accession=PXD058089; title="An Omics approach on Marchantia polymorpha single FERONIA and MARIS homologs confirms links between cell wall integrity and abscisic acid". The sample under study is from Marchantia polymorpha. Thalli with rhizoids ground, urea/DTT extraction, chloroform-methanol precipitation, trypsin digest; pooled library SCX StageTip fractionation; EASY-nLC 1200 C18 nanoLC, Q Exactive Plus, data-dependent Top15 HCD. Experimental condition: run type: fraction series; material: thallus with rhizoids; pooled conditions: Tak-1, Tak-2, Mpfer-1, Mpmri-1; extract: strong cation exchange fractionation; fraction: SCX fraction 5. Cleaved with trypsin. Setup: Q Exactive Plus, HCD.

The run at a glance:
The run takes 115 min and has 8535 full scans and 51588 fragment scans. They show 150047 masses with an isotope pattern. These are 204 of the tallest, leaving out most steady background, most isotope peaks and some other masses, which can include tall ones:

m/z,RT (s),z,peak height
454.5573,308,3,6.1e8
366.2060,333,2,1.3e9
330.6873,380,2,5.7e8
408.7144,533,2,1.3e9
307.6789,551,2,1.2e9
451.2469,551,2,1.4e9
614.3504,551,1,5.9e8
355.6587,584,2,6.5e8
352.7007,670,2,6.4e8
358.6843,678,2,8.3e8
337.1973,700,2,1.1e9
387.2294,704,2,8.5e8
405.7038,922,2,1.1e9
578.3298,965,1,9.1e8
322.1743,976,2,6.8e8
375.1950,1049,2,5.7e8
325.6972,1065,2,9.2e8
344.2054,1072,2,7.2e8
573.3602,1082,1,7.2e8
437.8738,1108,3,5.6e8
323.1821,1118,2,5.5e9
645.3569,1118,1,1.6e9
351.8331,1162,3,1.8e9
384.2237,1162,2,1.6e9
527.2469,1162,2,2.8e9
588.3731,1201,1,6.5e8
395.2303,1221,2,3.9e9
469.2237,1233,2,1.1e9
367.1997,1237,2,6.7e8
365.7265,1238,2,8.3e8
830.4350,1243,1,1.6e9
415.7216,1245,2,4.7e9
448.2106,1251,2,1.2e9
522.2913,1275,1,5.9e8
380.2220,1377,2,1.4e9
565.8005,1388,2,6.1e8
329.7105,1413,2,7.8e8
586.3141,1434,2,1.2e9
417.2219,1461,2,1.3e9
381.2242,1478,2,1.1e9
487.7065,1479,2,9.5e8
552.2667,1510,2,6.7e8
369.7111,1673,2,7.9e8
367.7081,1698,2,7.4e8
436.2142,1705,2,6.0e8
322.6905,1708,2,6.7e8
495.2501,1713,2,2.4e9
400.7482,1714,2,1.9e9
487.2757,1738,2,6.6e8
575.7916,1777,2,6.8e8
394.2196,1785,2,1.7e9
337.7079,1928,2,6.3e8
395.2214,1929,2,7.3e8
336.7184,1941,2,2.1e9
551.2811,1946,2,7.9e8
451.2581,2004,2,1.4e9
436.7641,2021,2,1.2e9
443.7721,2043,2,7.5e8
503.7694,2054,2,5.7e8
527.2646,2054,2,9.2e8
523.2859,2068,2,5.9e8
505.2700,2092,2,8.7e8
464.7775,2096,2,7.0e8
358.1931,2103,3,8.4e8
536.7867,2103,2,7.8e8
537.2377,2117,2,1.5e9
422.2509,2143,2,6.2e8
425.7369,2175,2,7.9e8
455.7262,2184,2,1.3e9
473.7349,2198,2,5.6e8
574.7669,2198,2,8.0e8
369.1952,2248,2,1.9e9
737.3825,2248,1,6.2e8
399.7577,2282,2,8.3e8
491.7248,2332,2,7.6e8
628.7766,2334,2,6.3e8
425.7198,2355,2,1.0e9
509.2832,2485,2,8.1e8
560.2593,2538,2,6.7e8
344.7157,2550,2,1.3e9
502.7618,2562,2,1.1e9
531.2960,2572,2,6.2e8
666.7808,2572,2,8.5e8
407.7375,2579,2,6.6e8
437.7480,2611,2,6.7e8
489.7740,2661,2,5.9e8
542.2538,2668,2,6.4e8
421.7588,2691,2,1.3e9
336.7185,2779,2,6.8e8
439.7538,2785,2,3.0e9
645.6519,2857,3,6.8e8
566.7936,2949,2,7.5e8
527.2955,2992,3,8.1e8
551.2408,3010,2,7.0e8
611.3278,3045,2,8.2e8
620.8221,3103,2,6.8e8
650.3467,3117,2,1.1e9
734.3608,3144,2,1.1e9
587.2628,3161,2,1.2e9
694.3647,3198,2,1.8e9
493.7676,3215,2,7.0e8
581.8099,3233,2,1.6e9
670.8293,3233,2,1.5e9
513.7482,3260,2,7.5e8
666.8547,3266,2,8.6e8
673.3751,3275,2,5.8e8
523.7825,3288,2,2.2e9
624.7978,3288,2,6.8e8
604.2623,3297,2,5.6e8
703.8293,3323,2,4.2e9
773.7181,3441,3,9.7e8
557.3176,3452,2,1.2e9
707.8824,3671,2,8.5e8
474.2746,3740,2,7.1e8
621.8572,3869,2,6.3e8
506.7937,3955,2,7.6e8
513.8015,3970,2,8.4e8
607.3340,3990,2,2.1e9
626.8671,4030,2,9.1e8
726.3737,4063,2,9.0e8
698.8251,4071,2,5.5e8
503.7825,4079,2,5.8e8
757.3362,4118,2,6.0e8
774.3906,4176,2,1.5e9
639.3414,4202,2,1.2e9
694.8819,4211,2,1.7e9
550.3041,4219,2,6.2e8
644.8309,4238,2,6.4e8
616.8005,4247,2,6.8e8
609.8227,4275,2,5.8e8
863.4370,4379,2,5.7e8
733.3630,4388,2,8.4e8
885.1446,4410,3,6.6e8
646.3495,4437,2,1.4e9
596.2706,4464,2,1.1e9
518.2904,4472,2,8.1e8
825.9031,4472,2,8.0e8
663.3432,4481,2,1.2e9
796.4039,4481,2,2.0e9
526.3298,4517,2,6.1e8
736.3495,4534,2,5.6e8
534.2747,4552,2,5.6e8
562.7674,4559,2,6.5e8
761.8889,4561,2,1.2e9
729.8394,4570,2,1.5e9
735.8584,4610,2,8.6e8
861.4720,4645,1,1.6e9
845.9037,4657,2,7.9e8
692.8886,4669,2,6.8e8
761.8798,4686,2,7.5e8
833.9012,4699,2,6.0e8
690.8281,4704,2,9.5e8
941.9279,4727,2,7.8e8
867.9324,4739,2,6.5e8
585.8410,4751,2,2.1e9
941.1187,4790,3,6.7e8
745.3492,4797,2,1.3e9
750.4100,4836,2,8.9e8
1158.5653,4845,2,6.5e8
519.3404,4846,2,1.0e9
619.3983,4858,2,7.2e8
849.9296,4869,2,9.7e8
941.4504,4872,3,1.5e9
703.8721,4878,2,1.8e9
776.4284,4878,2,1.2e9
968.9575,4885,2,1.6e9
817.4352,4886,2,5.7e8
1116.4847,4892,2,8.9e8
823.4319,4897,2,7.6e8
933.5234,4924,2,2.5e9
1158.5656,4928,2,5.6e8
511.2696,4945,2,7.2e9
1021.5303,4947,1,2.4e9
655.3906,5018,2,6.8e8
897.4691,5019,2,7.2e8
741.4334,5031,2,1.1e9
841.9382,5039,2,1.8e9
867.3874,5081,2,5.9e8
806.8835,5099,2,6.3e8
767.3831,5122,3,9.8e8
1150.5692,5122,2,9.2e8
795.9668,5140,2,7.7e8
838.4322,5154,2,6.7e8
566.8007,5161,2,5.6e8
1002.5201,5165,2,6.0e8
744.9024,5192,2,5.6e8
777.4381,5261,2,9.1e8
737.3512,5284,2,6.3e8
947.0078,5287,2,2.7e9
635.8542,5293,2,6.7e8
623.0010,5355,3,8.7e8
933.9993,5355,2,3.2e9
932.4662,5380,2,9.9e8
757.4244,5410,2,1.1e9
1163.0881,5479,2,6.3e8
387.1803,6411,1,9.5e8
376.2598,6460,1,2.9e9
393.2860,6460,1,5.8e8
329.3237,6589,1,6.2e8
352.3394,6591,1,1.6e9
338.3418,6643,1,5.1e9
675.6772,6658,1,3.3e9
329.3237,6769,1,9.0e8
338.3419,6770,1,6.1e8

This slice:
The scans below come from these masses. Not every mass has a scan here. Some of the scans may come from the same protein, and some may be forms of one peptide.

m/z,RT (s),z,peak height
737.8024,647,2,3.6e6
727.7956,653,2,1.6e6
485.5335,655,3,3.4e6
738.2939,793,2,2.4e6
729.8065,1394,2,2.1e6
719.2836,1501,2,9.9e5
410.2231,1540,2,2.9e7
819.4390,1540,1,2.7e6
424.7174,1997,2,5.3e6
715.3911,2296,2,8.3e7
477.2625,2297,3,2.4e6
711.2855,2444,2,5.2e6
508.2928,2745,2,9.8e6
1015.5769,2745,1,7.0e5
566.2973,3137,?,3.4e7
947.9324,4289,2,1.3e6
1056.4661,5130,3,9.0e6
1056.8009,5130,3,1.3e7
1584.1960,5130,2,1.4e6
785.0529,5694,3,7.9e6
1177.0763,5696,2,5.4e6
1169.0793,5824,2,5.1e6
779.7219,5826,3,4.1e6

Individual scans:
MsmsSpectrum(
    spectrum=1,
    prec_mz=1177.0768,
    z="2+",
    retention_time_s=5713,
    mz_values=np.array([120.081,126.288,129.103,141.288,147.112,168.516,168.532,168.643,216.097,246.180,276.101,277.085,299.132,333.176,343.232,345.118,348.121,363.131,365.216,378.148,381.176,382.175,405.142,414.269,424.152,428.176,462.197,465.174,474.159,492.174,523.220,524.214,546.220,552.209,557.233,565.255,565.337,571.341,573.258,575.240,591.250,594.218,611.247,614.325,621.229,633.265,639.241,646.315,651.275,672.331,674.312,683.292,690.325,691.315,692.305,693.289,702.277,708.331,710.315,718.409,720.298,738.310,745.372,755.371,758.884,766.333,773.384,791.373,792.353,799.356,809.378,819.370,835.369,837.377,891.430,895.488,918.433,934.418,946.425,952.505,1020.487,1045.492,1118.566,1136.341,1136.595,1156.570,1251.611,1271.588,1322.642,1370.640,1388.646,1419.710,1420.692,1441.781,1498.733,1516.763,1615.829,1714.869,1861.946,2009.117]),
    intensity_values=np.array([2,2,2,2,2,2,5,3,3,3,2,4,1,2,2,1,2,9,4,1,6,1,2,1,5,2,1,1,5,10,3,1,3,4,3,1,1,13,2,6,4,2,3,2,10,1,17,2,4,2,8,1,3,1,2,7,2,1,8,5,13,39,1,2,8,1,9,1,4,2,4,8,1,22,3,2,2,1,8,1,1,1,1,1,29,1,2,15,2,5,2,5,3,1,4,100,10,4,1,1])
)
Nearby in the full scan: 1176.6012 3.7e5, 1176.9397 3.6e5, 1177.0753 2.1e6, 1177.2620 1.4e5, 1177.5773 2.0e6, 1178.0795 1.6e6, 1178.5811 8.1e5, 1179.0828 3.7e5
Potential peptides: {"SGAM(ox)EFVVPPADPSSFFPIDVK": "very high, 99%"}
From: Coatomer subunit delta (AXG93_3810s1120, A0A176VDM9)
What each peak is: 120.081 (imm(F)), 129.103 (y1-H2O), 147.112 (y1), 216.097 (b3), 246.180 (y2), 276.101 (internal GAM(ox)), 277.085 (internal M(ox)E), 299.132 (b4-CH4SO), 345.118 (b4-H2O), 348.121 (internal AM(ox)E), 363.131 (b4), 365.216 (internal VPPA), 381.176 (internal PPAD), 382.175 (internal SFF), 405.142 (internal GAM(ox)E), 424.152 (internal M(ox)EF), 428.176 (b5-CH4SO), 474.159 (b5-H2O), 492.174 (b5), 523.220 (internal M(ox)EFV), 565.255 (internal PPADPS), 571.341 (y5), 575.240 (b6-CH4SO), 611.247 (a6), 621.229 (b6-H2O), 639.241 (b6), 674.312 (b7-CH4SO), 710.315 (a7), 718.409 (y6), 720.298 (b7-H2O), 738.310 (b7), 758.884 (y14^2), 773.384 (b8-CH4SO), 809.378 (a8), 819.370 (b8-H2O), 837.377 (b8), 952.505 (y8), 1136.595 (y10), 1251.611 (y11), 1419.710 (y13), 1516.763 (y14), 1615.829 (y15)

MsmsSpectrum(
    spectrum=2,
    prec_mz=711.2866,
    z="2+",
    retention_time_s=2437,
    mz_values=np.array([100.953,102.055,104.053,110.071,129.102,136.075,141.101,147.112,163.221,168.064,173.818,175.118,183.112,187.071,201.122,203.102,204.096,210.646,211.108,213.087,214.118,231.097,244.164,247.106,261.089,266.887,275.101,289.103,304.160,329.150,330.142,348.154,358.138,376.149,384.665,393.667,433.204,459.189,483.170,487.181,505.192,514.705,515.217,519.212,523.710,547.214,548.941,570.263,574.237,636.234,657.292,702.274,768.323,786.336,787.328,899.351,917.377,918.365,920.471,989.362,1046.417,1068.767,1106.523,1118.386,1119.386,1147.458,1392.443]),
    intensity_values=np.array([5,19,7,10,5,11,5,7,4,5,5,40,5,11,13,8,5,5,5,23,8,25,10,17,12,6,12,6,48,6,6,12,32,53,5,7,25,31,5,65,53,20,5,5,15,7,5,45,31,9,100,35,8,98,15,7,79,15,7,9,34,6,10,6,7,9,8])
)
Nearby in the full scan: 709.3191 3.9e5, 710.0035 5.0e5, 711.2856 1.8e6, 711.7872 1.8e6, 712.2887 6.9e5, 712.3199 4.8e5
Potential peptides: {"(pyro)-QYTEMESHEER": "very high, 99%"}
From: Coatomer subunit delta (AXG93_3810s1120, A0A176VDM9)
What each peak is: 102.055 (imm(E)), 104.053 (imm(M)), 110.071 (imm(H)), 136.075 (imm(Y)), 175.118 (y1), 203.102 (internal TE-CO), 213.087 (internal TE-H2O), 231.097 (internal TE), 247.106 (a2), 261.089 (internal EM), 275.101 (b2), 304.160 (y2), 329.150 (y5^2), 348.154 (a3), 358.138 (b3-H2O), 376.149 (b3), 384.665 (y6-H2O^2), 393.667 (y6^2), 433.204 (y3), 459.189 (y7^2), 487.181 (b4-H2O), 505.192 (b4), 514.705 (y8-H2O^2), 523.710 (y8^2), 570.263 (y4), 574.237 (y9^2), 636.234 (b5), 657.292 (y5), 702.274 (prec-H2O^2), 768.323 (y6-H2O), 786.336 (y6), 917.377 (y7), 989.362 (b8), 1046.417 (y8), 1147.458 (y9)

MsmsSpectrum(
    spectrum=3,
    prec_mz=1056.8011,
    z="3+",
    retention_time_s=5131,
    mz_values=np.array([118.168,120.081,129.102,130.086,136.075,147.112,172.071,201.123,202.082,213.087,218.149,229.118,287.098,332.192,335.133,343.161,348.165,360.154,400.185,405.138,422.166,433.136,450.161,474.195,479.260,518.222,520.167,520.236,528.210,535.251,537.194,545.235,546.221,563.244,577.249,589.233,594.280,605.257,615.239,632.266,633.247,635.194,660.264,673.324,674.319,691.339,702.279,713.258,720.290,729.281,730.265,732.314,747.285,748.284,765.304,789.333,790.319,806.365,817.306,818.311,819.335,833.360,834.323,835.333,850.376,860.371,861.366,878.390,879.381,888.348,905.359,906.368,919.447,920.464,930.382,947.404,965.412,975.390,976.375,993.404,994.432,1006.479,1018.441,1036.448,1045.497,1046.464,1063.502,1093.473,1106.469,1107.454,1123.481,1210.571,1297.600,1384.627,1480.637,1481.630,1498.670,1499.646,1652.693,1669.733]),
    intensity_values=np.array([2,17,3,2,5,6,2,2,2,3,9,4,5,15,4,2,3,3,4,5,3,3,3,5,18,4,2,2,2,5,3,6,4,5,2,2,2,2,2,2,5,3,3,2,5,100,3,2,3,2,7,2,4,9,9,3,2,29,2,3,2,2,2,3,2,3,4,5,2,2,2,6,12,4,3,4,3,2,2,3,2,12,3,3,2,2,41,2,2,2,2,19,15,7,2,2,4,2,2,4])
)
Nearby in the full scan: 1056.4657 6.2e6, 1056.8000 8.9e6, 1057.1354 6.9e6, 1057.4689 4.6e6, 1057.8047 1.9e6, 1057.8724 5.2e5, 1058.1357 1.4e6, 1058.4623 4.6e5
Potential peptides: {"IDNGYSDLSASGGGGFGNNSSFGSLDPDFNAK isolated at M+1": "very high, 99%"}
From: Coatomer subunit delta (AXG93_3810s1120, A0A176VDM9)
What each peak is: 120.081 (imm(F)), 129.102 (y1-H2O), 130.086 (y1-NH3), 136.075 (imm(Y)), 147.112 (y1), 172.071 (internal NG), 201.123 (a2), 202.082 (internal NS), 213.087 (internal DP), 218.149 (y2), 229.118 (b2), 287.098 (internal DNG), 332.192 (y3), 335.133 (internal NGY), 343.161 (b3), 360.154 (internal PDF), 400.185 (b4), 422.166 (internal NGYS), 450.161 (internal DNGY), 474.195 (internal PDFN), 479.260 (y4), 535.251 (a5), 545.235 (b5-H2O), 546.221 (b5-NH3), 563.244 (b5), 594.280 (y5), 632.266 (b6-H2O), 633.247 (b6-NH3), 673.324 (y6-H2O), 674.319 (y6-NH3), 691.339 (y6), 747.285 (b7-H2O), 748.284 (b7-NH3), 765.304 (b7), 789.333 (y7-NH3), 806.365 (y7), 860.371 (b8-H2O), 861.366 (b8-NH3), 878.390 (b8), 919.447 (y8), 947.404 (b9-H2O), 965.412 (b9), 994.432 (y20^2), 1006.479 (y9), 1018.441 (b10-H2O), 1036.448 (b10), 1045.497 (y10-H2O), 1046.464 (y10-NH3), 1063.502 (y10), 1093.473 (y23-NH3^2), 1106.469 (b11-NH3), 1123.481 (b11), 1210.571 (y11), 1297.600 (y12), 1384.627 (y13), 1480.637 (b16-H2O), 1481.630 (b16-H2O 13C), 1652.693 (b18-NH3)

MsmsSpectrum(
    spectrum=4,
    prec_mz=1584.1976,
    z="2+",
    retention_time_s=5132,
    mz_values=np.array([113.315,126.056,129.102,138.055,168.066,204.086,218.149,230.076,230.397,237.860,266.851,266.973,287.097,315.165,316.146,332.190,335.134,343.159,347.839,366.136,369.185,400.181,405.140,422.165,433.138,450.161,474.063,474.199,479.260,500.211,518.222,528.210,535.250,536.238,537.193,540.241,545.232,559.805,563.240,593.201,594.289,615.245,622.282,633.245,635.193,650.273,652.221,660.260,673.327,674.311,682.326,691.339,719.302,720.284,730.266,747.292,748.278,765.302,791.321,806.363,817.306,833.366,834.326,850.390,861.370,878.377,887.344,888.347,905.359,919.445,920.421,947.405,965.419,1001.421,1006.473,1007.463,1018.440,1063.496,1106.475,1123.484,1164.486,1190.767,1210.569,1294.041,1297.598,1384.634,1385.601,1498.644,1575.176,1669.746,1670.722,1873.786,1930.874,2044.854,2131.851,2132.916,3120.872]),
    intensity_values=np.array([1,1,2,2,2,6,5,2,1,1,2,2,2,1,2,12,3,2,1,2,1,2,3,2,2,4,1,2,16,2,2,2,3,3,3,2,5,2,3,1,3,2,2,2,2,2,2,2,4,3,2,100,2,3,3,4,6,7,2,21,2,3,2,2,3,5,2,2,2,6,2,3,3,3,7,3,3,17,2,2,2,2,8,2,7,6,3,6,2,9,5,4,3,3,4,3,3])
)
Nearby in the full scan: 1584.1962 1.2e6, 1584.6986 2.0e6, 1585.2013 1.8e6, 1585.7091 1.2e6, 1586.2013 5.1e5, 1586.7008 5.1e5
Potential peptides: {"IDNGYSDLSASGGGGFGNNSSFGSLDPDFNAK": "very high, 99%"}
From: Coatomer subunit delta (AXG93_3810s1120, A0A176VDM9)
What each peak is: 129.102 (y1-H2O), 218.149 (y2), 230.076 (internal DN), 287.097 (internal DNG), 315.165 (a3), 316.146 (internal SDL), 332.190 (y3), 335.134 (internal NGY), 343.159 (b3), 400.181 (b4), 422.165 (internal NGYS), 450.161 (internal DNGY), 474.199 (internal PDFN), 479.260 (y4), 535.250 (a5), 545.232 (b5-H2O), 563.240 (b5), 594.289 (y5), 622.282 (a6), 633.245 (b6-NH3), 650.273 (b6), 673.327 (y6-H2O), 674.311 (y6-NH3), 691.339 (y6), 747.292 (b7-H2O), 748.278 (b7-NH3), 765.302 (b7), 806.363 (y7), 850.390 (a8), 861.370 (b8-NH3), 878.377 (b8), 919.445 (y8), 947.405 (b9-H2O), 965.419 (b9), 1006.473 (y9), 1018.440 (b10-H2O), 1063.496 (y10), 1106.475 (b11-NH3), 1123.484 (b11), 1210.569 (y11), 1297.598 (y12), 1384.634 (y13), 1498.644 (b16), 1575.176 (prec-H2O^2), 1669.746 (y16), 1930.874 (y19)

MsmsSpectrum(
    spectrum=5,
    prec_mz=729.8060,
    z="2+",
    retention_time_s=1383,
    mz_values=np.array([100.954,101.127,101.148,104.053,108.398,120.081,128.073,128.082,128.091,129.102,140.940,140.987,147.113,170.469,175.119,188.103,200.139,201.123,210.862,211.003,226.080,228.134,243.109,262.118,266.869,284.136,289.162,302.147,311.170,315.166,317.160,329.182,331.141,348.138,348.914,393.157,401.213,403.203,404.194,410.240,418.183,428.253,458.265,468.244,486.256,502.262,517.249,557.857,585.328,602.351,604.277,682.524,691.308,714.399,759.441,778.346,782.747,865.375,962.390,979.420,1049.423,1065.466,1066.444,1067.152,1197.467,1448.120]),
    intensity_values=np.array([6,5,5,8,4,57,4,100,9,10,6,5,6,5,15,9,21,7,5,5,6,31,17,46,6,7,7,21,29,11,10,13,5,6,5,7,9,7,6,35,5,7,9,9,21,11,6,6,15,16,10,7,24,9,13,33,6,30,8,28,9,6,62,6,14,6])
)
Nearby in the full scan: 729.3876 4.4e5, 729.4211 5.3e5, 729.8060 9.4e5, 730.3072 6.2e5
Potential peptides: {"GGFMSNSSSSNNGGR": "very high, 99%"}
From: Coatomer subunit delta (AXG93_3810s1120, A0A176VDM9)
What each peak is: 104.053 (imm(M)), 120.081 (imm(F)), 175.119 (y1), 262.118 (b3), 289.162 (y3), 393.157 (b4), 403.203 (y4), 517.249 (y5), 604.277 (y6), 691.308 (y7), 778.346 (y8), 865.375 (y9), 962.390 (y10-NH3), 979.420 (y10), 1049.423 (y11-NH3), 1066.444 (y11)

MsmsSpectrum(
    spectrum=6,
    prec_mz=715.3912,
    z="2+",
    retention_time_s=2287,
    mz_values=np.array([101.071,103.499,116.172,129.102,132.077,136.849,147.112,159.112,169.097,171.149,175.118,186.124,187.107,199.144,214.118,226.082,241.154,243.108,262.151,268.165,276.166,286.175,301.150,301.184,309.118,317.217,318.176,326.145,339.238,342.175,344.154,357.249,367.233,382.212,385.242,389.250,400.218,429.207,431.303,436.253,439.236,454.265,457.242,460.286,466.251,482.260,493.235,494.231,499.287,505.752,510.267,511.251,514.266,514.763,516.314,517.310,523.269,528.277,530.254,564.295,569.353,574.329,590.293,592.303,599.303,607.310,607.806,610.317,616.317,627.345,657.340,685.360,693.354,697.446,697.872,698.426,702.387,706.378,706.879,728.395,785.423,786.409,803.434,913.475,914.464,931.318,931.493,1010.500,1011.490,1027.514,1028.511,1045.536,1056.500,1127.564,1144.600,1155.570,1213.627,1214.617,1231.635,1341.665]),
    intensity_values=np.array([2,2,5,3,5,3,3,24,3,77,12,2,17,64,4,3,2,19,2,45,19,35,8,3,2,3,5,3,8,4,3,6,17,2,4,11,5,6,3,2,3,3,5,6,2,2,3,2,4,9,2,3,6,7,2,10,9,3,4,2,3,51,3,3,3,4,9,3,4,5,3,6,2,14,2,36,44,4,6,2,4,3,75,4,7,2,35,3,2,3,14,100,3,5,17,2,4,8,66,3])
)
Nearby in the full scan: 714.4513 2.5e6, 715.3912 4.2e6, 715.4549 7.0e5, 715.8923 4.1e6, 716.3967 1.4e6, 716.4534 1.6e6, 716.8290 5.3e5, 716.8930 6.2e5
Potential peptides: {"VVSVNQTQGGAITR": "very high, 99%"}
From: Coatomer subunit delta (AXG93_3810s1120, A0A176VDM9)
What each peak is: 101.071 (imm(Q)), 159.112 (internal VS-CO), 169.097 (internal VS-H2O), 171.149 (a2), 175.118 (y1), 186.124 (internal VN-CO), 187.107 (internal VS), 199.144 (b2), 214.118 (internal VN), 243.108 (internal NQ), 268.165 (b3-H2O), 276.166 (y2), 286.175 (b3), 301.150 (internal SVN), 326.145 (internal NQT-H2O), 342.175 (internal VNQ), 344.154 (internal NQT), 357.249 (a4), 367.233 (b4-H2O), 385.242 (b4), 389.250 (y3), 400.218 (internal VSVN), 429.207 (internal SVNQ), 457.242 (y9-H2O^2), 460.286 (y4), 466.251 (y9^2), 482.260 (b5-NH3), 499.287 (b5), 514.266 (y10-H2O^2), 514.763 (y10-NH3^2), 517.310 (y5), 523.269 (y10^2), 564.295 (y11-NH3^2), 574.329 (y6), 607.310 (y12-H2O^2), 607.806 (y12-NH3^2), 610.317 (b6-NH3), 616.317 (y12^2), 627.345 (b6), 657.340 (y13-NH3^2), 685.360 (y7-NH3), 702.387 (y7), 706.378 (prec-H2O^2), 706.879 (prec-NH3^2), 728.395 (b7), 785.423 (y8-H2O), 786.409 (y8-NH3), 803.434 (y8), 913.475 (b9), 914.464 (y9-NH3), 931.493 (y9), 1028.511 (y10-NH3), 1045.536 (y10), 1144.600 (y11), 1213.627 (y12-H2O), 1214.617 (y12-NH3), 1231.635 (y12)

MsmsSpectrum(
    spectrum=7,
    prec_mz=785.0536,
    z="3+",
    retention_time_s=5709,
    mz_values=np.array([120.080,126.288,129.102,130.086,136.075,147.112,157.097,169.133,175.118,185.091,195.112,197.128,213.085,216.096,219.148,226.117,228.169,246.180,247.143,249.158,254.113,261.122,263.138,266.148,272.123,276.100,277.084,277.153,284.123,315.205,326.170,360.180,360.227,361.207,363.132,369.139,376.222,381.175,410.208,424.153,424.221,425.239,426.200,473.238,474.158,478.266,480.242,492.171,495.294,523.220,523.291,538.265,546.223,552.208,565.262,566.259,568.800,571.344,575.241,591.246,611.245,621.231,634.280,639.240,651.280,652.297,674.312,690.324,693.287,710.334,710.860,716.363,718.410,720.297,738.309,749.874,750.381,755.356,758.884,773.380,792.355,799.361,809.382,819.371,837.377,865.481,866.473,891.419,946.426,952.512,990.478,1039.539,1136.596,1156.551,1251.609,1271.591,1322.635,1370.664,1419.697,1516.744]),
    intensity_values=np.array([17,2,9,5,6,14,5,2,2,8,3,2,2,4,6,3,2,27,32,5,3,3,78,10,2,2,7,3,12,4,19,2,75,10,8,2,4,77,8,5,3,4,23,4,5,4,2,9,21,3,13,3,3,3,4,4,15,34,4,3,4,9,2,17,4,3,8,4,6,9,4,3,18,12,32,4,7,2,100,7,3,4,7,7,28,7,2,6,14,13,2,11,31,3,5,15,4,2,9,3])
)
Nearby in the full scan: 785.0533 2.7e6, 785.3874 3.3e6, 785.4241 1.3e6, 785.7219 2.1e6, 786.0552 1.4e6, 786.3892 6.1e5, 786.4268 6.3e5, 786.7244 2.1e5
Same neutral mass as scan 1, at another charge and at about the same time. Recurring here: scan 1's y5, y6, y8, y10, y11, y13, y14 and y14^2.
Potential peptides: {"SGAM(ox)EFVVPPADPSSFFPIDVK": "very high, 99%"}
From: Coatomer subunit delta (AXG93_3810s1120, A0A176VDM9)
What each peak is: 120.080 (imm(F)), 129.102 (y1-H2O), 130.086 (y1-NH3), 147.112 (y1), 157.097 (internal PS-CO), 169.133 (internal VP-CO), 185.091 (internal PS), 195.112 (internal PP), 197.128 (internal VP), 213.085 (internal DP), 216.096 (b3), 219.148 (internal FV-CO), 228.169 (y2-H2O), 246.180 (y2), 247.143 (internal FV), 254.113 (internal PSS-H2O), 266.148 (internal PPA), 272.123 (internal PSS), 276.100 (internal GAM(ox)), 277.084 (internal M(ox)E), 284.123 (internal PAD), 326.170 (internal PID), 361.207 (y3), 363.132 (b4), 381.175 (internal PPAD), 424.153 (internal M(ox)EF), 425.239 (internal PIDV), 473.238 (internal FPID), 474.158 (b5-H2O), 492.171 (b5), 523.220 (internal M(ox)EFV), 565.262 (internal PPADPS), 566.259 (internal PSSFF), 568.800 (y10^2), 571.344 (y5), 575.241 (b6-CH4SO), 611.245 (a6), 621.231 (b6-H2O), 639.240 (b6), 674.312 (b7-CH4SO), 718.410 (y6), 720.297 (b7-H2O), 738.309 (b7), 749.874 (y14-H2O^2), 750.381 (y14-H2O^2 13C), 758.884 (y14^2), 773.380 (b8-CH4SO), 809.382 (a8), 819.371 (b8-H2O), 837.377 (b8), 865.481 (y7), 952.512 (y8), 1039.539 (y9), 1136.596 (y10), 1251.609 (y11), 1419.697 (y13), 1516.744 (y14)

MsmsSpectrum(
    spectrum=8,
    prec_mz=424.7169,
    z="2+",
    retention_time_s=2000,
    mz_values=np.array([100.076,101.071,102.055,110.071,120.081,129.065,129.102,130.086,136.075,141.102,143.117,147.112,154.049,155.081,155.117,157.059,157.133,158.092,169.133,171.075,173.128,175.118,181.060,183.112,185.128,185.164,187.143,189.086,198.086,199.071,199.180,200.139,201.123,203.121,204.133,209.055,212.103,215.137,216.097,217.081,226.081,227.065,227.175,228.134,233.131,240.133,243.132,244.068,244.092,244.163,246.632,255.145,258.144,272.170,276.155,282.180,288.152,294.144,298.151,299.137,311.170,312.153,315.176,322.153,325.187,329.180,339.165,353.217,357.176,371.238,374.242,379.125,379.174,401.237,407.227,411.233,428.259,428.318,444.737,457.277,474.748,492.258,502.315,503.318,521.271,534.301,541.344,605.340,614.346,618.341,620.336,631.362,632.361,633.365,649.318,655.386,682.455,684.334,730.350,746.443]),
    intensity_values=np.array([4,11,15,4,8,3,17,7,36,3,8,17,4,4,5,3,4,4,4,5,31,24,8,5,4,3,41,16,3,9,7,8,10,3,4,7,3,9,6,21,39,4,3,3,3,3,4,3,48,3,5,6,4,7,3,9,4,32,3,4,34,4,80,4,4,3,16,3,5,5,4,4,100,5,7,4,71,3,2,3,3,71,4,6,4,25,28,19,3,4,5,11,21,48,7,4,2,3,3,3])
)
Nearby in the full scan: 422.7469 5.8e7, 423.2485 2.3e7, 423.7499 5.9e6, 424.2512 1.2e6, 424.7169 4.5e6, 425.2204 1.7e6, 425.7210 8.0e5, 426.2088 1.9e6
Potential peptides: {"ENILGM(ox)R": "very high, 98%"}
From: Coatomer subunit delta (AXG93_3810s1120, A0A176VDM9)
What each peak is: 102.055 (a1), 158.092 (y1-NH3), 175.118 (y1), 216.097 (a2), 226.081 (b2-H2O), 227.065 (b2-NH3), 244.092 (b2), 246.632 (y4^2), 315.176 (y3-CH4SO), 322.153 (y2), 329.180 (a3), 339.165 (b3-H2O), 357.176 (b3), 379.174 (y3), 428.259 (y4-CH4SO), 492.258 (y4), 541.344 (y5-CH4SO), 605.340 (y5), 655.386 (y6-CH4SO)

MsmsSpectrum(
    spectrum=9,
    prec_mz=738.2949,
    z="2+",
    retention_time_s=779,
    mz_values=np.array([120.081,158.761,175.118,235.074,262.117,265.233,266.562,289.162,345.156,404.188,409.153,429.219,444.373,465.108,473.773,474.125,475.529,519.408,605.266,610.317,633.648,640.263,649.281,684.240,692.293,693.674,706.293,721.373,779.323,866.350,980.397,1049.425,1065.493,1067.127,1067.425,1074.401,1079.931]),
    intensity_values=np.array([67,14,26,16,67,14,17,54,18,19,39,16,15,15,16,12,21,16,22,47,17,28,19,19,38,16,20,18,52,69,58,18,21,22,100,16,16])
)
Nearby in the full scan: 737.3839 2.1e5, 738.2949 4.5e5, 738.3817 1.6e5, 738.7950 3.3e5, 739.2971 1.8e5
Compared with scan 5, this peptide measures about 16.98 Da heavier. Recurring here: that scan's b3, y1 and y3.
Potential peptides: {"GGFM(ox)SNSSSSNN(deam)GGR": "very high, 98%"}
From: Coatomer subunit delta (AXG93_3810s1120, A0A176VDM9)
What each peak is: 120.081 (imm(F)), 175.118 (y1), 235.074 (internal M(ox)S), 262.117 (b3), 289.162 (y3), 345.156 (b4-CH4SO), 404.188 (y4), 409.153 (b4), 605.266 (y6), 692.293 (y7), 706.293 (prec-CH4SO^2), 779.323 (y8), 866.350 (y9), 980.397 (y10), 1049.425 (y11-H2O), 1067.425 (y11)

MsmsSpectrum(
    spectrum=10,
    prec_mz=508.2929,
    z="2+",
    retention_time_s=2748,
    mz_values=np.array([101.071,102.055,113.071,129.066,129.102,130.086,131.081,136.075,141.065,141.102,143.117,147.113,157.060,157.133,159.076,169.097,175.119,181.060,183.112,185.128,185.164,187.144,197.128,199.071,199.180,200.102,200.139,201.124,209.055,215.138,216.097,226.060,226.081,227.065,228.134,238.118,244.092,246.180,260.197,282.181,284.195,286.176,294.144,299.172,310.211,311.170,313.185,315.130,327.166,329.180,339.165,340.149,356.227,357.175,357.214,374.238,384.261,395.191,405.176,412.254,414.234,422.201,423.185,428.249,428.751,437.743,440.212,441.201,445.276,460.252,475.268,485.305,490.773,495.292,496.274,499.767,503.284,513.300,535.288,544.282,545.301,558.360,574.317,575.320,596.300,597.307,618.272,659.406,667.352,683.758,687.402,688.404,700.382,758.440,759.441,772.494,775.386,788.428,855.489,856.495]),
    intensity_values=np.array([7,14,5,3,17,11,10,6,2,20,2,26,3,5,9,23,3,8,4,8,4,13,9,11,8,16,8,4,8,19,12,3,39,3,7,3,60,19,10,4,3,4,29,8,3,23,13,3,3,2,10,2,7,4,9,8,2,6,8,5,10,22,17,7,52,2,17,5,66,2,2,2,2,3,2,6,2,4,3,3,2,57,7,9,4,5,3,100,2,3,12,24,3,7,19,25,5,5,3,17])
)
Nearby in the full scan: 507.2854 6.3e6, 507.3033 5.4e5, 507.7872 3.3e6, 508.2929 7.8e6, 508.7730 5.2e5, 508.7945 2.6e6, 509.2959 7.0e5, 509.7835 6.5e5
Potential peptides: {"ENITIAQVK": "very high, 99%"}
From: Coatomer subunit delta (AXG93_3810s1120, A0A176VDM9)
What each peak is: 101.071 (imm(Q)), 102.055 (a1), 129.102 (y1-H2O), 130.086 (y1-NH3), 147.113 (y1), 157.133 (internal IA-CO), 185.128 (internal IA), 187.144 (internal IT-CO), 197.128 (internal IT-H2O), 200.102 (internal AQ), 200.139 (internal NI-CO), 215.138 (internal IT), 216.097 (a2), 226.081 (b2-H2O), 227.065 (b2-NH3), 228.134 (internal NI), 244.092 (b2), 246.180 (y2), 286.176 (internal TIA), 299.172 (internal AQV), 313.185 (internal IAQ), 329.180 (a3), 339.165 (b3-H2O), 340.149 (b3-NH3), 356.227 (y3-H2O), 357.175 (b3), 357.214 (y3-NH3), 374.238 (y3), 412.254 (internal IAQV), 414.234 (internal TIAQ), 428.249 (y4-NH3), 440.212 (b4-H2O), 441.201 (b4-NH3), 445.276 (y4), 558.360 (y5), 659.406 (y6), 772.494 (y7)

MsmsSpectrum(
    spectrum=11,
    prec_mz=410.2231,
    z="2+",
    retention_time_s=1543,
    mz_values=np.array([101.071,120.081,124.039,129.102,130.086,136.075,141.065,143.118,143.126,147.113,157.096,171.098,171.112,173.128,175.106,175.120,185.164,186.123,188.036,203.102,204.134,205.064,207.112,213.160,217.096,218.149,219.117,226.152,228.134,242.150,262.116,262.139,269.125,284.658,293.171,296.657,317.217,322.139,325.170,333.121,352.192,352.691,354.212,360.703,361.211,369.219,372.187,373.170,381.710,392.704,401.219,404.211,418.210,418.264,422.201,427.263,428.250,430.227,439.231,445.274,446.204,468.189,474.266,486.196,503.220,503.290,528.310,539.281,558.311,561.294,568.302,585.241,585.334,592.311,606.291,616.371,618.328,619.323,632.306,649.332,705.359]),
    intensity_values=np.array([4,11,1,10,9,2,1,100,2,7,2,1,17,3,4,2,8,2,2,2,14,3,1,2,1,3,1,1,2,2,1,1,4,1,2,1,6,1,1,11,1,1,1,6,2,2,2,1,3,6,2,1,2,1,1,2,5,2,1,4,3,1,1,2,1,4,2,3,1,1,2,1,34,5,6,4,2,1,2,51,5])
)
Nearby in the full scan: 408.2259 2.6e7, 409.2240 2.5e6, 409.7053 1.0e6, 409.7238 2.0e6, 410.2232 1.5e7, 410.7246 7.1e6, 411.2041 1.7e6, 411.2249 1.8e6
Potential peptides: {"GLGM(ox)QLGK": "very high, 99%"}
From: Coatomer subunit delta (AXG93_3810s1120, A0A176VDM9)
What each peak is: 101.071 (imm(Q)), 129.102 (y1-H2O), 130.086 (y1-NH3), 143.118 (a2), 147.113 (y1), 171.112 (b2), 186.123 (y2-H2O), 204.134 (y2), 205.064 (internal GM(ox)), 228.134 (b3), 242.150 (internal QL), 293.171 (y6-CH4SO^2), 296.657 (y5^2), 317.217 (y3), 325.170 (y6^2), 333.121 (internal GM(ox)Q), 381.710 (y7^2), 401.219 (prec-H2O^2), 427.263 (y4-H2O), 428.250 (y4-NH3), 439.231 (b5-CH4SO), 445.274 (y4), 446.204 (internal LGM(ox)Q), 486.196 (b5-NH3), 528.310 (y5-CH4SO), 585.334 (y6-CH4SO), 592.311 (y5), 632.306 (y6-NH3), 649.332 (y6)

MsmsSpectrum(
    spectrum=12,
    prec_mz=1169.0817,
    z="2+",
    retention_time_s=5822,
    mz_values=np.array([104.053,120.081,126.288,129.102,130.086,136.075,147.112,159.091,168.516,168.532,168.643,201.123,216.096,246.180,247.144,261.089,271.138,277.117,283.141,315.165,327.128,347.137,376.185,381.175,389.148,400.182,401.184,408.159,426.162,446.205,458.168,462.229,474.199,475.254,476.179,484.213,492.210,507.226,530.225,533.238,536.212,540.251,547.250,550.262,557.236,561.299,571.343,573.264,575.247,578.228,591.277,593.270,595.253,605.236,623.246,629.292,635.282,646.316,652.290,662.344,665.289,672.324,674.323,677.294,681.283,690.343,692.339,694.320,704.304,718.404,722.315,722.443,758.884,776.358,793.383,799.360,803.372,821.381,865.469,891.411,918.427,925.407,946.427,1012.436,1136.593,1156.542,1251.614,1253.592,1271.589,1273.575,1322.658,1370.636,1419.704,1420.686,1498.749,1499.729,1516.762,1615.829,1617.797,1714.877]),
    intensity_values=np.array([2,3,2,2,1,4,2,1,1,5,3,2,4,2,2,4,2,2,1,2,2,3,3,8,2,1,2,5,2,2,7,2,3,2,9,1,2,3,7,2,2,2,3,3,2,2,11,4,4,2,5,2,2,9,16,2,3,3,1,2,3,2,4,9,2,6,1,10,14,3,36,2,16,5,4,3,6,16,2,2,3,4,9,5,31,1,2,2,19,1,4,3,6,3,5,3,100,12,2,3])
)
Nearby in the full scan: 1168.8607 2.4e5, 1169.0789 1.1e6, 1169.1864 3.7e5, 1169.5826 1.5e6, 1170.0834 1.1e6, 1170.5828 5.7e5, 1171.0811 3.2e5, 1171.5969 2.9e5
Compared with scan 7, this peptide measures about 15.99 Da lighter. The peaks in common include that scan's y2, y5, y6, y10, y11, y13, y14 and y14^2. Moved by the same mass: that scan's b4 to 347.137, b5 to 476.179, b6 to 623.246, b7 to 722.315, b8 to 821.381.
Potential peptides: {"SGAMEFVVPPADPSSFFPIDVK": "very high, 99%"}
From: Coatomer subunit delta (AXG93_3810s1120, A0A176VDM9)
What each peak is: 104.053 (imm(M)), 120.081 (imm(F)), 129.102 (y1-H2O), 130.086 (y1-NH3), 147.112 (y1), 216.096 (b3), 246.180 (y2), 247.144 (internal FV), 261.089 (internal ME), 277.117 (internal EF), 347.137 (b4), 376.185 (internal EFV), 381.175 (internal PPAD), 389.148 (internal GAME), 408.159 (internal MEF), 458.168 (b5-H2O), 475.254 (internal EFVV), 476.179 (b5), 507.226 (internal MEFV), 571.343 (y5), 595.253 (a6), 605.236 (b6-H2O), 623.246 (b6), 694.320 (a7), 704.304 (b7-H2O), 718.404 (y6), 722.315 (b7), 758.884 (y14^2), 793.383 (a8), 803.372 (b8-H2O), 821.381 (b8), 918.427 (b9), 1136.593 (y10), 1251.614 (y11), 1322.658 (y12), 1419.704 (y13), 1498.749 (y14-H2O), 1499.729 (y14-NH3), 1516.762 (y14), 1615.829 (y15)

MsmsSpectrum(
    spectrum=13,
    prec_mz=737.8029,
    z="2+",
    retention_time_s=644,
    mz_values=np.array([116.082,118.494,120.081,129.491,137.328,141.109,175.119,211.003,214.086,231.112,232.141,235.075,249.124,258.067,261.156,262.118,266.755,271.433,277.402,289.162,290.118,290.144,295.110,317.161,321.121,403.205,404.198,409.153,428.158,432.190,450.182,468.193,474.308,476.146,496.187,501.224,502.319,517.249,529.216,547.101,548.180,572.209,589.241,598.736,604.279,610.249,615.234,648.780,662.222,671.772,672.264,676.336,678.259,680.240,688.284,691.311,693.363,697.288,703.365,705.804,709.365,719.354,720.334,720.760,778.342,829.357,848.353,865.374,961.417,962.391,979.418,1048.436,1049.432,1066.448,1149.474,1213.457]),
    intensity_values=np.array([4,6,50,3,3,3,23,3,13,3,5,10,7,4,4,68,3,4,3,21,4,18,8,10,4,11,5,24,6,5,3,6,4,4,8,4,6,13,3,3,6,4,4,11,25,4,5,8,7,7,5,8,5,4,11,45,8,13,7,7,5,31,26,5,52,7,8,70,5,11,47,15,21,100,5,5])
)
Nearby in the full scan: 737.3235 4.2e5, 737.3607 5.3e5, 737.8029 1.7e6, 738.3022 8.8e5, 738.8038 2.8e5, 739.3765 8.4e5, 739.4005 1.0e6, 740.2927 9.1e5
Against scan 9, the neutral mass is about 0.98 Da lighter. The peaks in common include that scan's b3, b4, y1 and y3. Moved by the same mass: that scan's y4 to 403.205, y6 to 604.279, y7 to 691.311, y8 to 778.342, y9 to 865.374.
Potential peptides: {"GGFM(ox)SNSSSSNNGGR": "very high, 99%"}
From: Coatomer subunit delta (AXG93_3810s1120, A0A176VDM9)
What each peak is: 120.081 (imm(F)), 175.119 (y1), 232.141 (y2), 235.075 (internal M(ox)S), 262.118 (b3), 289.162 (y3), 295.110 (internal FM(ox)), 403.205 (y4), 409.153 (b4), 432.190 (b5-CH4SO), 468.193 (a5), 496.187 (b5), 517.249 (y5), 598.736 (y12-NH3^2), 604.279 (y6), 671.772 (y13-H2O^2), 672.264 (y13-NH3^2), 680.240 (b7-NH3), 691.311 (y7), 705.804 (prec-CH4SO^2), 778.342 (y8), 848.353 (y9-NH3), 865.374 (y9), 962.391 (y10-NH3), 979.418 (y10), 1048.436 (y11-H2O), 1049.432 (y11-NH3), 1066.448 (y11)

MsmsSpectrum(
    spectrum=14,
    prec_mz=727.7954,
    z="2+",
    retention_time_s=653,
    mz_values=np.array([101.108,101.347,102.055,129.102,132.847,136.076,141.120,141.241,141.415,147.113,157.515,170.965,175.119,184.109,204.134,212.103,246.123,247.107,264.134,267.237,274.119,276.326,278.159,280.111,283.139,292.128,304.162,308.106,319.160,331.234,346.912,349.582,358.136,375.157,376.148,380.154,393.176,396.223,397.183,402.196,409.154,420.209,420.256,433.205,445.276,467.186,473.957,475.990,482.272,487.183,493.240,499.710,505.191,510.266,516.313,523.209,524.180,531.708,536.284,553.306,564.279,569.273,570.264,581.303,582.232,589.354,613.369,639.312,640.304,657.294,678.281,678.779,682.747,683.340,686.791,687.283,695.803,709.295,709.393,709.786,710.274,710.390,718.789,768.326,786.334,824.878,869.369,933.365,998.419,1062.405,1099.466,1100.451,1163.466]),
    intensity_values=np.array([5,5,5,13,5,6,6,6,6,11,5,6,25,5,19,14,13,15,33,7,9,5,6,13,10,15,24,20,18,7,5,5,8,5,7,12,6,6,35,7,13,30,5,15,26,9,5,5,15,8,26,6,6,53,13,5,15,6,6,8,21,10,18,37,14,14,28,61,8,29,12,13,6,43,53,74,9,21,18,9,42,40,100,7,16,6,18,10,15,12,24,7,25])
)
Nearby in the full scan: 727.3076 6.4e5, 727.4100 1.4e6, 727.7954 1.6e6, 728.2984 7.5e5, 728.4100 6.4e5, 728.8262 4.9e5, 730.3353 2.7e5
Against scan 2, the neutral mass is about 33.02 Da heavier. The peaks in common include scan 2's y1, y2, y3, y4, y5 and y6.
Potential peptides: {"QYTEM(ox)ESHEER": "very high, 99%"}
From: Coatomer subunit delta (AXG93_3810s1120, A0A176VDM9)
What each peak is: 102.055 (imm(E)), 136.076 (imm(Y)), 175.119 (y1), 264.134 (a2), 274.119 (b2-H2O), 292.128 (b2), 304.162 (y2), 376.148 (b3-NH3), 393.176 (b3), 433.205 (y3), 467.186 (y7^2), 499.710 (y8-CH4SO^2), 505.191 (b4-NH3), 531.708 (y8^2), 570.264 (y4), 582.232 (y9^2), 657.294 (y5), 718.789 (prec-H2O^2), 768.326 (y6-H2O), 786.334 (y6), 869.369 (y7-CH4SO), 933.365 (y7), 998.419 (y8-CH4SO), 1062.405 (y8), 1099.466 (y9-CH4SO), 1163.466 (y9)

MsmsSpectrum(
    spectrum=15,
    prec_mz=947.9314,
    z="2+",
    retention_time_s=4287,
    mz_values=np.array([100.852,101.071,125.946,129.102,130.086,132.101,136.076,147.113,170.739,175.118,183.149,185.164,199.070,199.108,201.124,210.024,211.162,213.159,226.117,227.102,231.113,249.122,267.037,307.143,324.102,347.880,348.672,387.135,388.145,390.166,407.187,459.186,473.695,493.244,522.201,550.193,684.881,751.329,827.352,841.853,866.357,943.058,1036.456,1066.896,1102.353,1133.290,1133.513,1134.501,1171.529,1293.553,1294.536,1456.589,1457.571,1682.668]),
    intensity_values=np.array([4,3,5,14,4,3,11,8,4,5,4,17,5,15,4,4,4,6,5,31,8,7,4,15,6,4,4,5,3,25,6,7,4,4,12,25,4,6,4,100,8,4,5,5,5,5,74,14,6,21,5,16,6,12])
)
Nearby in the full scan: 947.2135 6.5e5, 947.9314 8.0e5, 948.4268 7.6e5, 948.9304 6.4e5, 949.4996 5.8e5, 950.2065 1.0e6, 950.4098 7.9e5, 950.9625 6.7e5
Potential peptides: {"LVPEYC(cam)PGLDEESVC(cam)K": "very high, 99%"}
From: Coatomer subunit delta (AXG93_3810s1120, A0A176VDM9)
What each peak is: 129.102 (y1-H2O), 130.086 (y1-NH3), 136.076 (imm(Y)), 147.113 (y1), 185.164 (a2), 199.108 (internal PE-CO), 213.159 (b2), 227.102 (internal PE), 307.143 (y2), 324.102 (internal YC(cam)), 390.166 (internal PEY), 493.244 (y4), 550.193 (internal PEYC(cam)), 751.329 (y6), 841.853 (y14^2), 866.357 (y7), 1036.456 (y9), 1133.513 (y10), 1293.553 (y11)

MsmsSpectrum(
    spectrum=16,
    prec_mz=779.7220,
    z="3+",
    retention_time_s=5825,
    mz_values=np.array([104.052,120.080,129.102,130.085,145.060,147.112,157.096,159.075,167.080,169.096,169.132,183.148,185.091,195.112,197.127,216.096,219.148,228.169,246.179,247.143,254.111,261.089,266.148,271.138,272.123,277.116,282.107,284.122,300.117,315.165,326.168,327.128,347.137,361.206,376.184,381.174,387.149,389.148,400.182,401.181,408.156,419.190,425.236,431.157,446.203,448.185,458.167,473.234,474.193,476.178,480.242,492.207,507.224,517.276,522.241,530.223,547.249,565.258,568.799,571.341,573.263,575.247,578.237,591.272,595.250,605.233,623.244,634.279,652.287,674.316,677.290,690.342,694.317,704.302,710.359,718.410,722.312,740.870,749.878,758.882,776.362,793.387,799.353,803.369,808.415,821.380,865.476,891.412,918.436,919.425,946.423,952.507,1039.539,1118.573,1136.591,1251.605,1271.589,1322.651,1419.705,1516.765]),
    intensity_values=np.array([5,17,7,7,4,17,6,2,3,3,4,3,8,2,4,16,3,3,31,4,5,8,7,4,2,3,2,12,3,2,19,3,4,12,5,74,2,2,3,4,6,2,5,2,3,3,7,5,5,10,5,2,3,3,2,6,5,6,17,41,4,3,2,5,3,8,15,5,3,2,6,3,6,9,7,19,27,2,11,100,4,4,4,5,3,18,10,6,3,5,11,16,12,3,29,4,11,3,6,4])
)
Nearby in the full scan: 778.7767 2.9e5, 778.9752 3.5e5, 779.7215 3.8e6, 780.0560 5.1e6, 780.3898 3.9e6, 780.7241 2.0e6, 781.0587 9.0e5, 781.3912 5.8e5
The same neutral mass as scan 12, at another charge and at about the same time. Recurring here: that scan's y5, y6, y10, y11, y12, y13, y14 and y14^2.
Potential peptides: {"SGAMEFVVPPADPSSFFPIDVK": "very high, 99%"}
From: Coatomer subunit delta (AXG93_3810s1120, A0A176VDM9)
What each peak is: 104.052 (imm(M)), 120.080 (imm(F)), 129.102 (y1-H2O), 130.085 (y1-NH3), 145.060 (b2), 147.112 (y1), 157.096 (internal PS-CO), 167.080 (internal PS-H2O), 169.096 (internal PA), 169.132 (internal VP-CO), 185.091 (internal PS), 195.112 (internal PP), 197.127 (internal VP), 216.096 (b3), 219.148 (internal FV-CO), 228.169 (y2-H2O), 246.179 (y2), 247.143 (internal FV), 254.111 (internal PSS-H2O), 261.089 (internal ME), 266.148 (internal PPA), 272.123 (internal PSS), 277.116 (internal EF), 282.107 (internal DPS-H2O), 284.122 (internal PAD), 300.117 (internal DPS), 326.168 (internal PID), 347.137 (b4), 361.206 (y3), 376.184 (internal EFV), 381.174 (internal PPAD), 387.149 (internal DPSS), 389.148 (internal GAME), 408.156 (internal MEF), 419.190 (internal PSSF), 425.236 (internal PIDV), 448.185 (a5), 458.167 (b5-H2O), 473.234 (internal FPID), 476.178 (b5), 507.224 (internal MEFV), 565.258 (internal PPADPS), 568.799 (y10^2), 571.341 (y5), 595.250 (a6), 605.233 (b6-H2O), 623.244 (b6), 694.317 (a7), 704.302 (b7-H2O), 710.359 (y13^2), 718.410 (y6), 722.312 (b7), 749.878 (y14-H2O^2), 758.882 (y14^2), 793.387 (a8), 803.369 (b8-H2O), 808.415 (y15^2), 821.380 (b8), 865.476 (y7), 918.436 (b9), 952.507 (y8), 1039.539 (y9), 1118.573 (y10-H2O), 1136.591 (y10), 1251.605 (y11), 1322.651 (y12), 1419.705 (y13), 1516.765 (y14)

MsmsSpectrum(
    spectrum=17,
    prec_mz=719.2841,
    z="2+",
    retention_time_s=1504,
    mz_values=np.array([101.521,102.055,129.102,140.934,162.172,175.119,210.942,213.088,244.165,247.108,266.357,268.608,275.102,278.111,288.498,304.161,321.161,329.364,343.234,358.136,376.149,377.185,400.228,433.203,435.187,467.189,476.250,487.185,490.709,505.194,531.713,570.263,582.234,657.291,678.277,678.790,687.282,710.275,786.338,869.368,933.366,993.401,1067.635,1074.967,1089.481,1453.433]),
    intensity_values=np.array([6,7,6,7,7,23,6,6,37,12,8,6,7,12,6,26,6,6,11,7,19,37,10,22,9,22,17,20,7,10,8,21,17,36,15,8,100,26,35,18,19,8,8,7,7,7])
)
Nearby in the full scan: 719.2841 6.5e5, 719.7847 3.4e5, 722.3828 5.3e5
Against scan 2, this peptide measures about 15.99 Da heavier. The peaks in common include that scan's b3, b4, y1, y2, y3, y4, y5 and y6. Moved by the same mass, divided by the ion's charge: that scan's y7 to 933.366, y7^2 to 467.189, y8^2 to 531.713, y9^2 to 582.234.
Potential peptides: {"(pyro)-QYTEM(ox)ESHEER": "very high, 99%"}
From: Coatomer subunit delta (AXG93_3810s1120, A0A176VDM9)
What each peak is: 102.055 (imm(E)), 175.119 (y1), 247.108 (a2), 275.102 (b2), 304.161 (y2), 358.136 (b3-H2O), 376.149 (b3), 433.203 (y3), 435.187 (y7-CH4SO^2), 467.189 (y7^2), 487.185 (b4-H2O), 505.194 (b4), 531.713 (y8^2), 570.263 (y4), 582.234 (y9^2), 657.291 (y5), 687.282 (prec-CH4SO^2), 710.275 (prec-H2O^2), 786.338 (y6), 869.368 (y7-CH4SO), 933.366 (y7)

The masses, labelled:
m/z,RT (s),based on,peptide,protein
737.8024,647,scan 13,GGFM(ox)SNSSSSNNGGR,Coatomer subunit delta (A0A176VDM9)
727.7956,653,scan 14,QYTEM(ox)ESHEER,Coatomer subunit delta (A0A176VDM9)
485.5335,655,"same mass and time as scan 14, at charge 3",QYTEM(ox)ESHEER,Coatomer subunit delta (A0A176VDM9)
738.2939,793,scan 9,GGFM(ox)SNSSSSNN(deam)GGR,Coatomer subunit delta (A0A176VDM9)
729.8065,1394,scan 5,GGFMSNSSSSNNGGR,Coatomer subunit delta (A0A176VDM9)
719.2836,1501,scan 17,(pyro)-QYTEM(ox)ESHEER,Coatomer subunit delta (A0A176VDM9)
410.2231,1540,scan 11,GLGM(ox)QLGK,Coatomer subunit delta (A0A176VDM9)
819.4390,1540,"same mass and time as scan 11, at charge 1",GLGM(ox)QLGK,Coatomer subunit delta (A0A176VDM9)
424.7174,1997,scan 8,ENILGM(ox)R,Coatomer subunit delta (A0A176VDM9)
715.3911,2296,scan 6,VVSVNQTQGGAITR,Coatomer subunit delta (A0A176VDM9)
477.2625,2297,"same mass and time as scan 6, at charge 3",VVSVNQTQGGAITR,Coatomer subunit delta (A0A176VDM9)
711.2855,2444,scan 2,(pyro)-QYTEMESHEER,Coatomer subunit delta (A0A176VDM9)
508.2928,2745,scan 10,ENITIAQVK,Coatomer subunit delta (A0A176VDM9)
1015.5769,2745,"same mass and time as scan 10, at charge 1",ENITIAQVK,Coatomer subunit delta (A0A176VDM9)
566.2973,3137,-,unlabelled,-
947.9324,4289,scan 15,LVPEYC(cam)PGLDEESVC(cam)K,Coatomer subunit delta (A0A176VDM9)
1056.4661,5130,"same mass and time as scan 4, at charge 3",IDNGYSDLSASGGGGFGNNSSFGSLDPDFNAK,Coatomer subunit delta (A0A176VDM9)
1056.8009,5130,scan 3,IDNGYSDLSASGGGGFGNNSSFGSLDPDFNAK isolated at M+1,Coatomer subunit delta (A0A176VDM9)
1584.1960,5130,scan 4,IDNGYSDLSASGGGGFGNNSSFGSLDPDFNAK,Coatomer subunit delta (A0A176VDM9)
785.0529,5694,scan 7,SGAM(ox)EFVVPPADPSSFFPIDVK,Coatomer subunit delta (A0A176VDM9)
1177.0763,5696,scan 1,SGAM(ox)EFVVPPADPSSFFPIDVK,Coatomer subunit delta (A0A176VDM9)
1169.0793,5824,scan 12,SGAMEFVVPPADPSSFFPIDVK,Coatomer subunit delta (A0A176VDM9)
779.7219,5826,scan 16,SGAMEFVVPPADPSSFFPIDVK,Coatomer subunit delta (A0A176VDM9)

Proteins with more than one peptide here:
- Scans 1, 2, 3, 4, 5, 6, 7, 8, 9, 10, 11, 12, 13, 14, 15, 16 and 17: 9 peptides of Coatomer subunit delta (AXG93_3810s1120, A0A176VDM9). These scans cover residues 215-230, 249-268, 308-354, 368-375, 483-489, 592-613 and 625-638 of its 665 residues.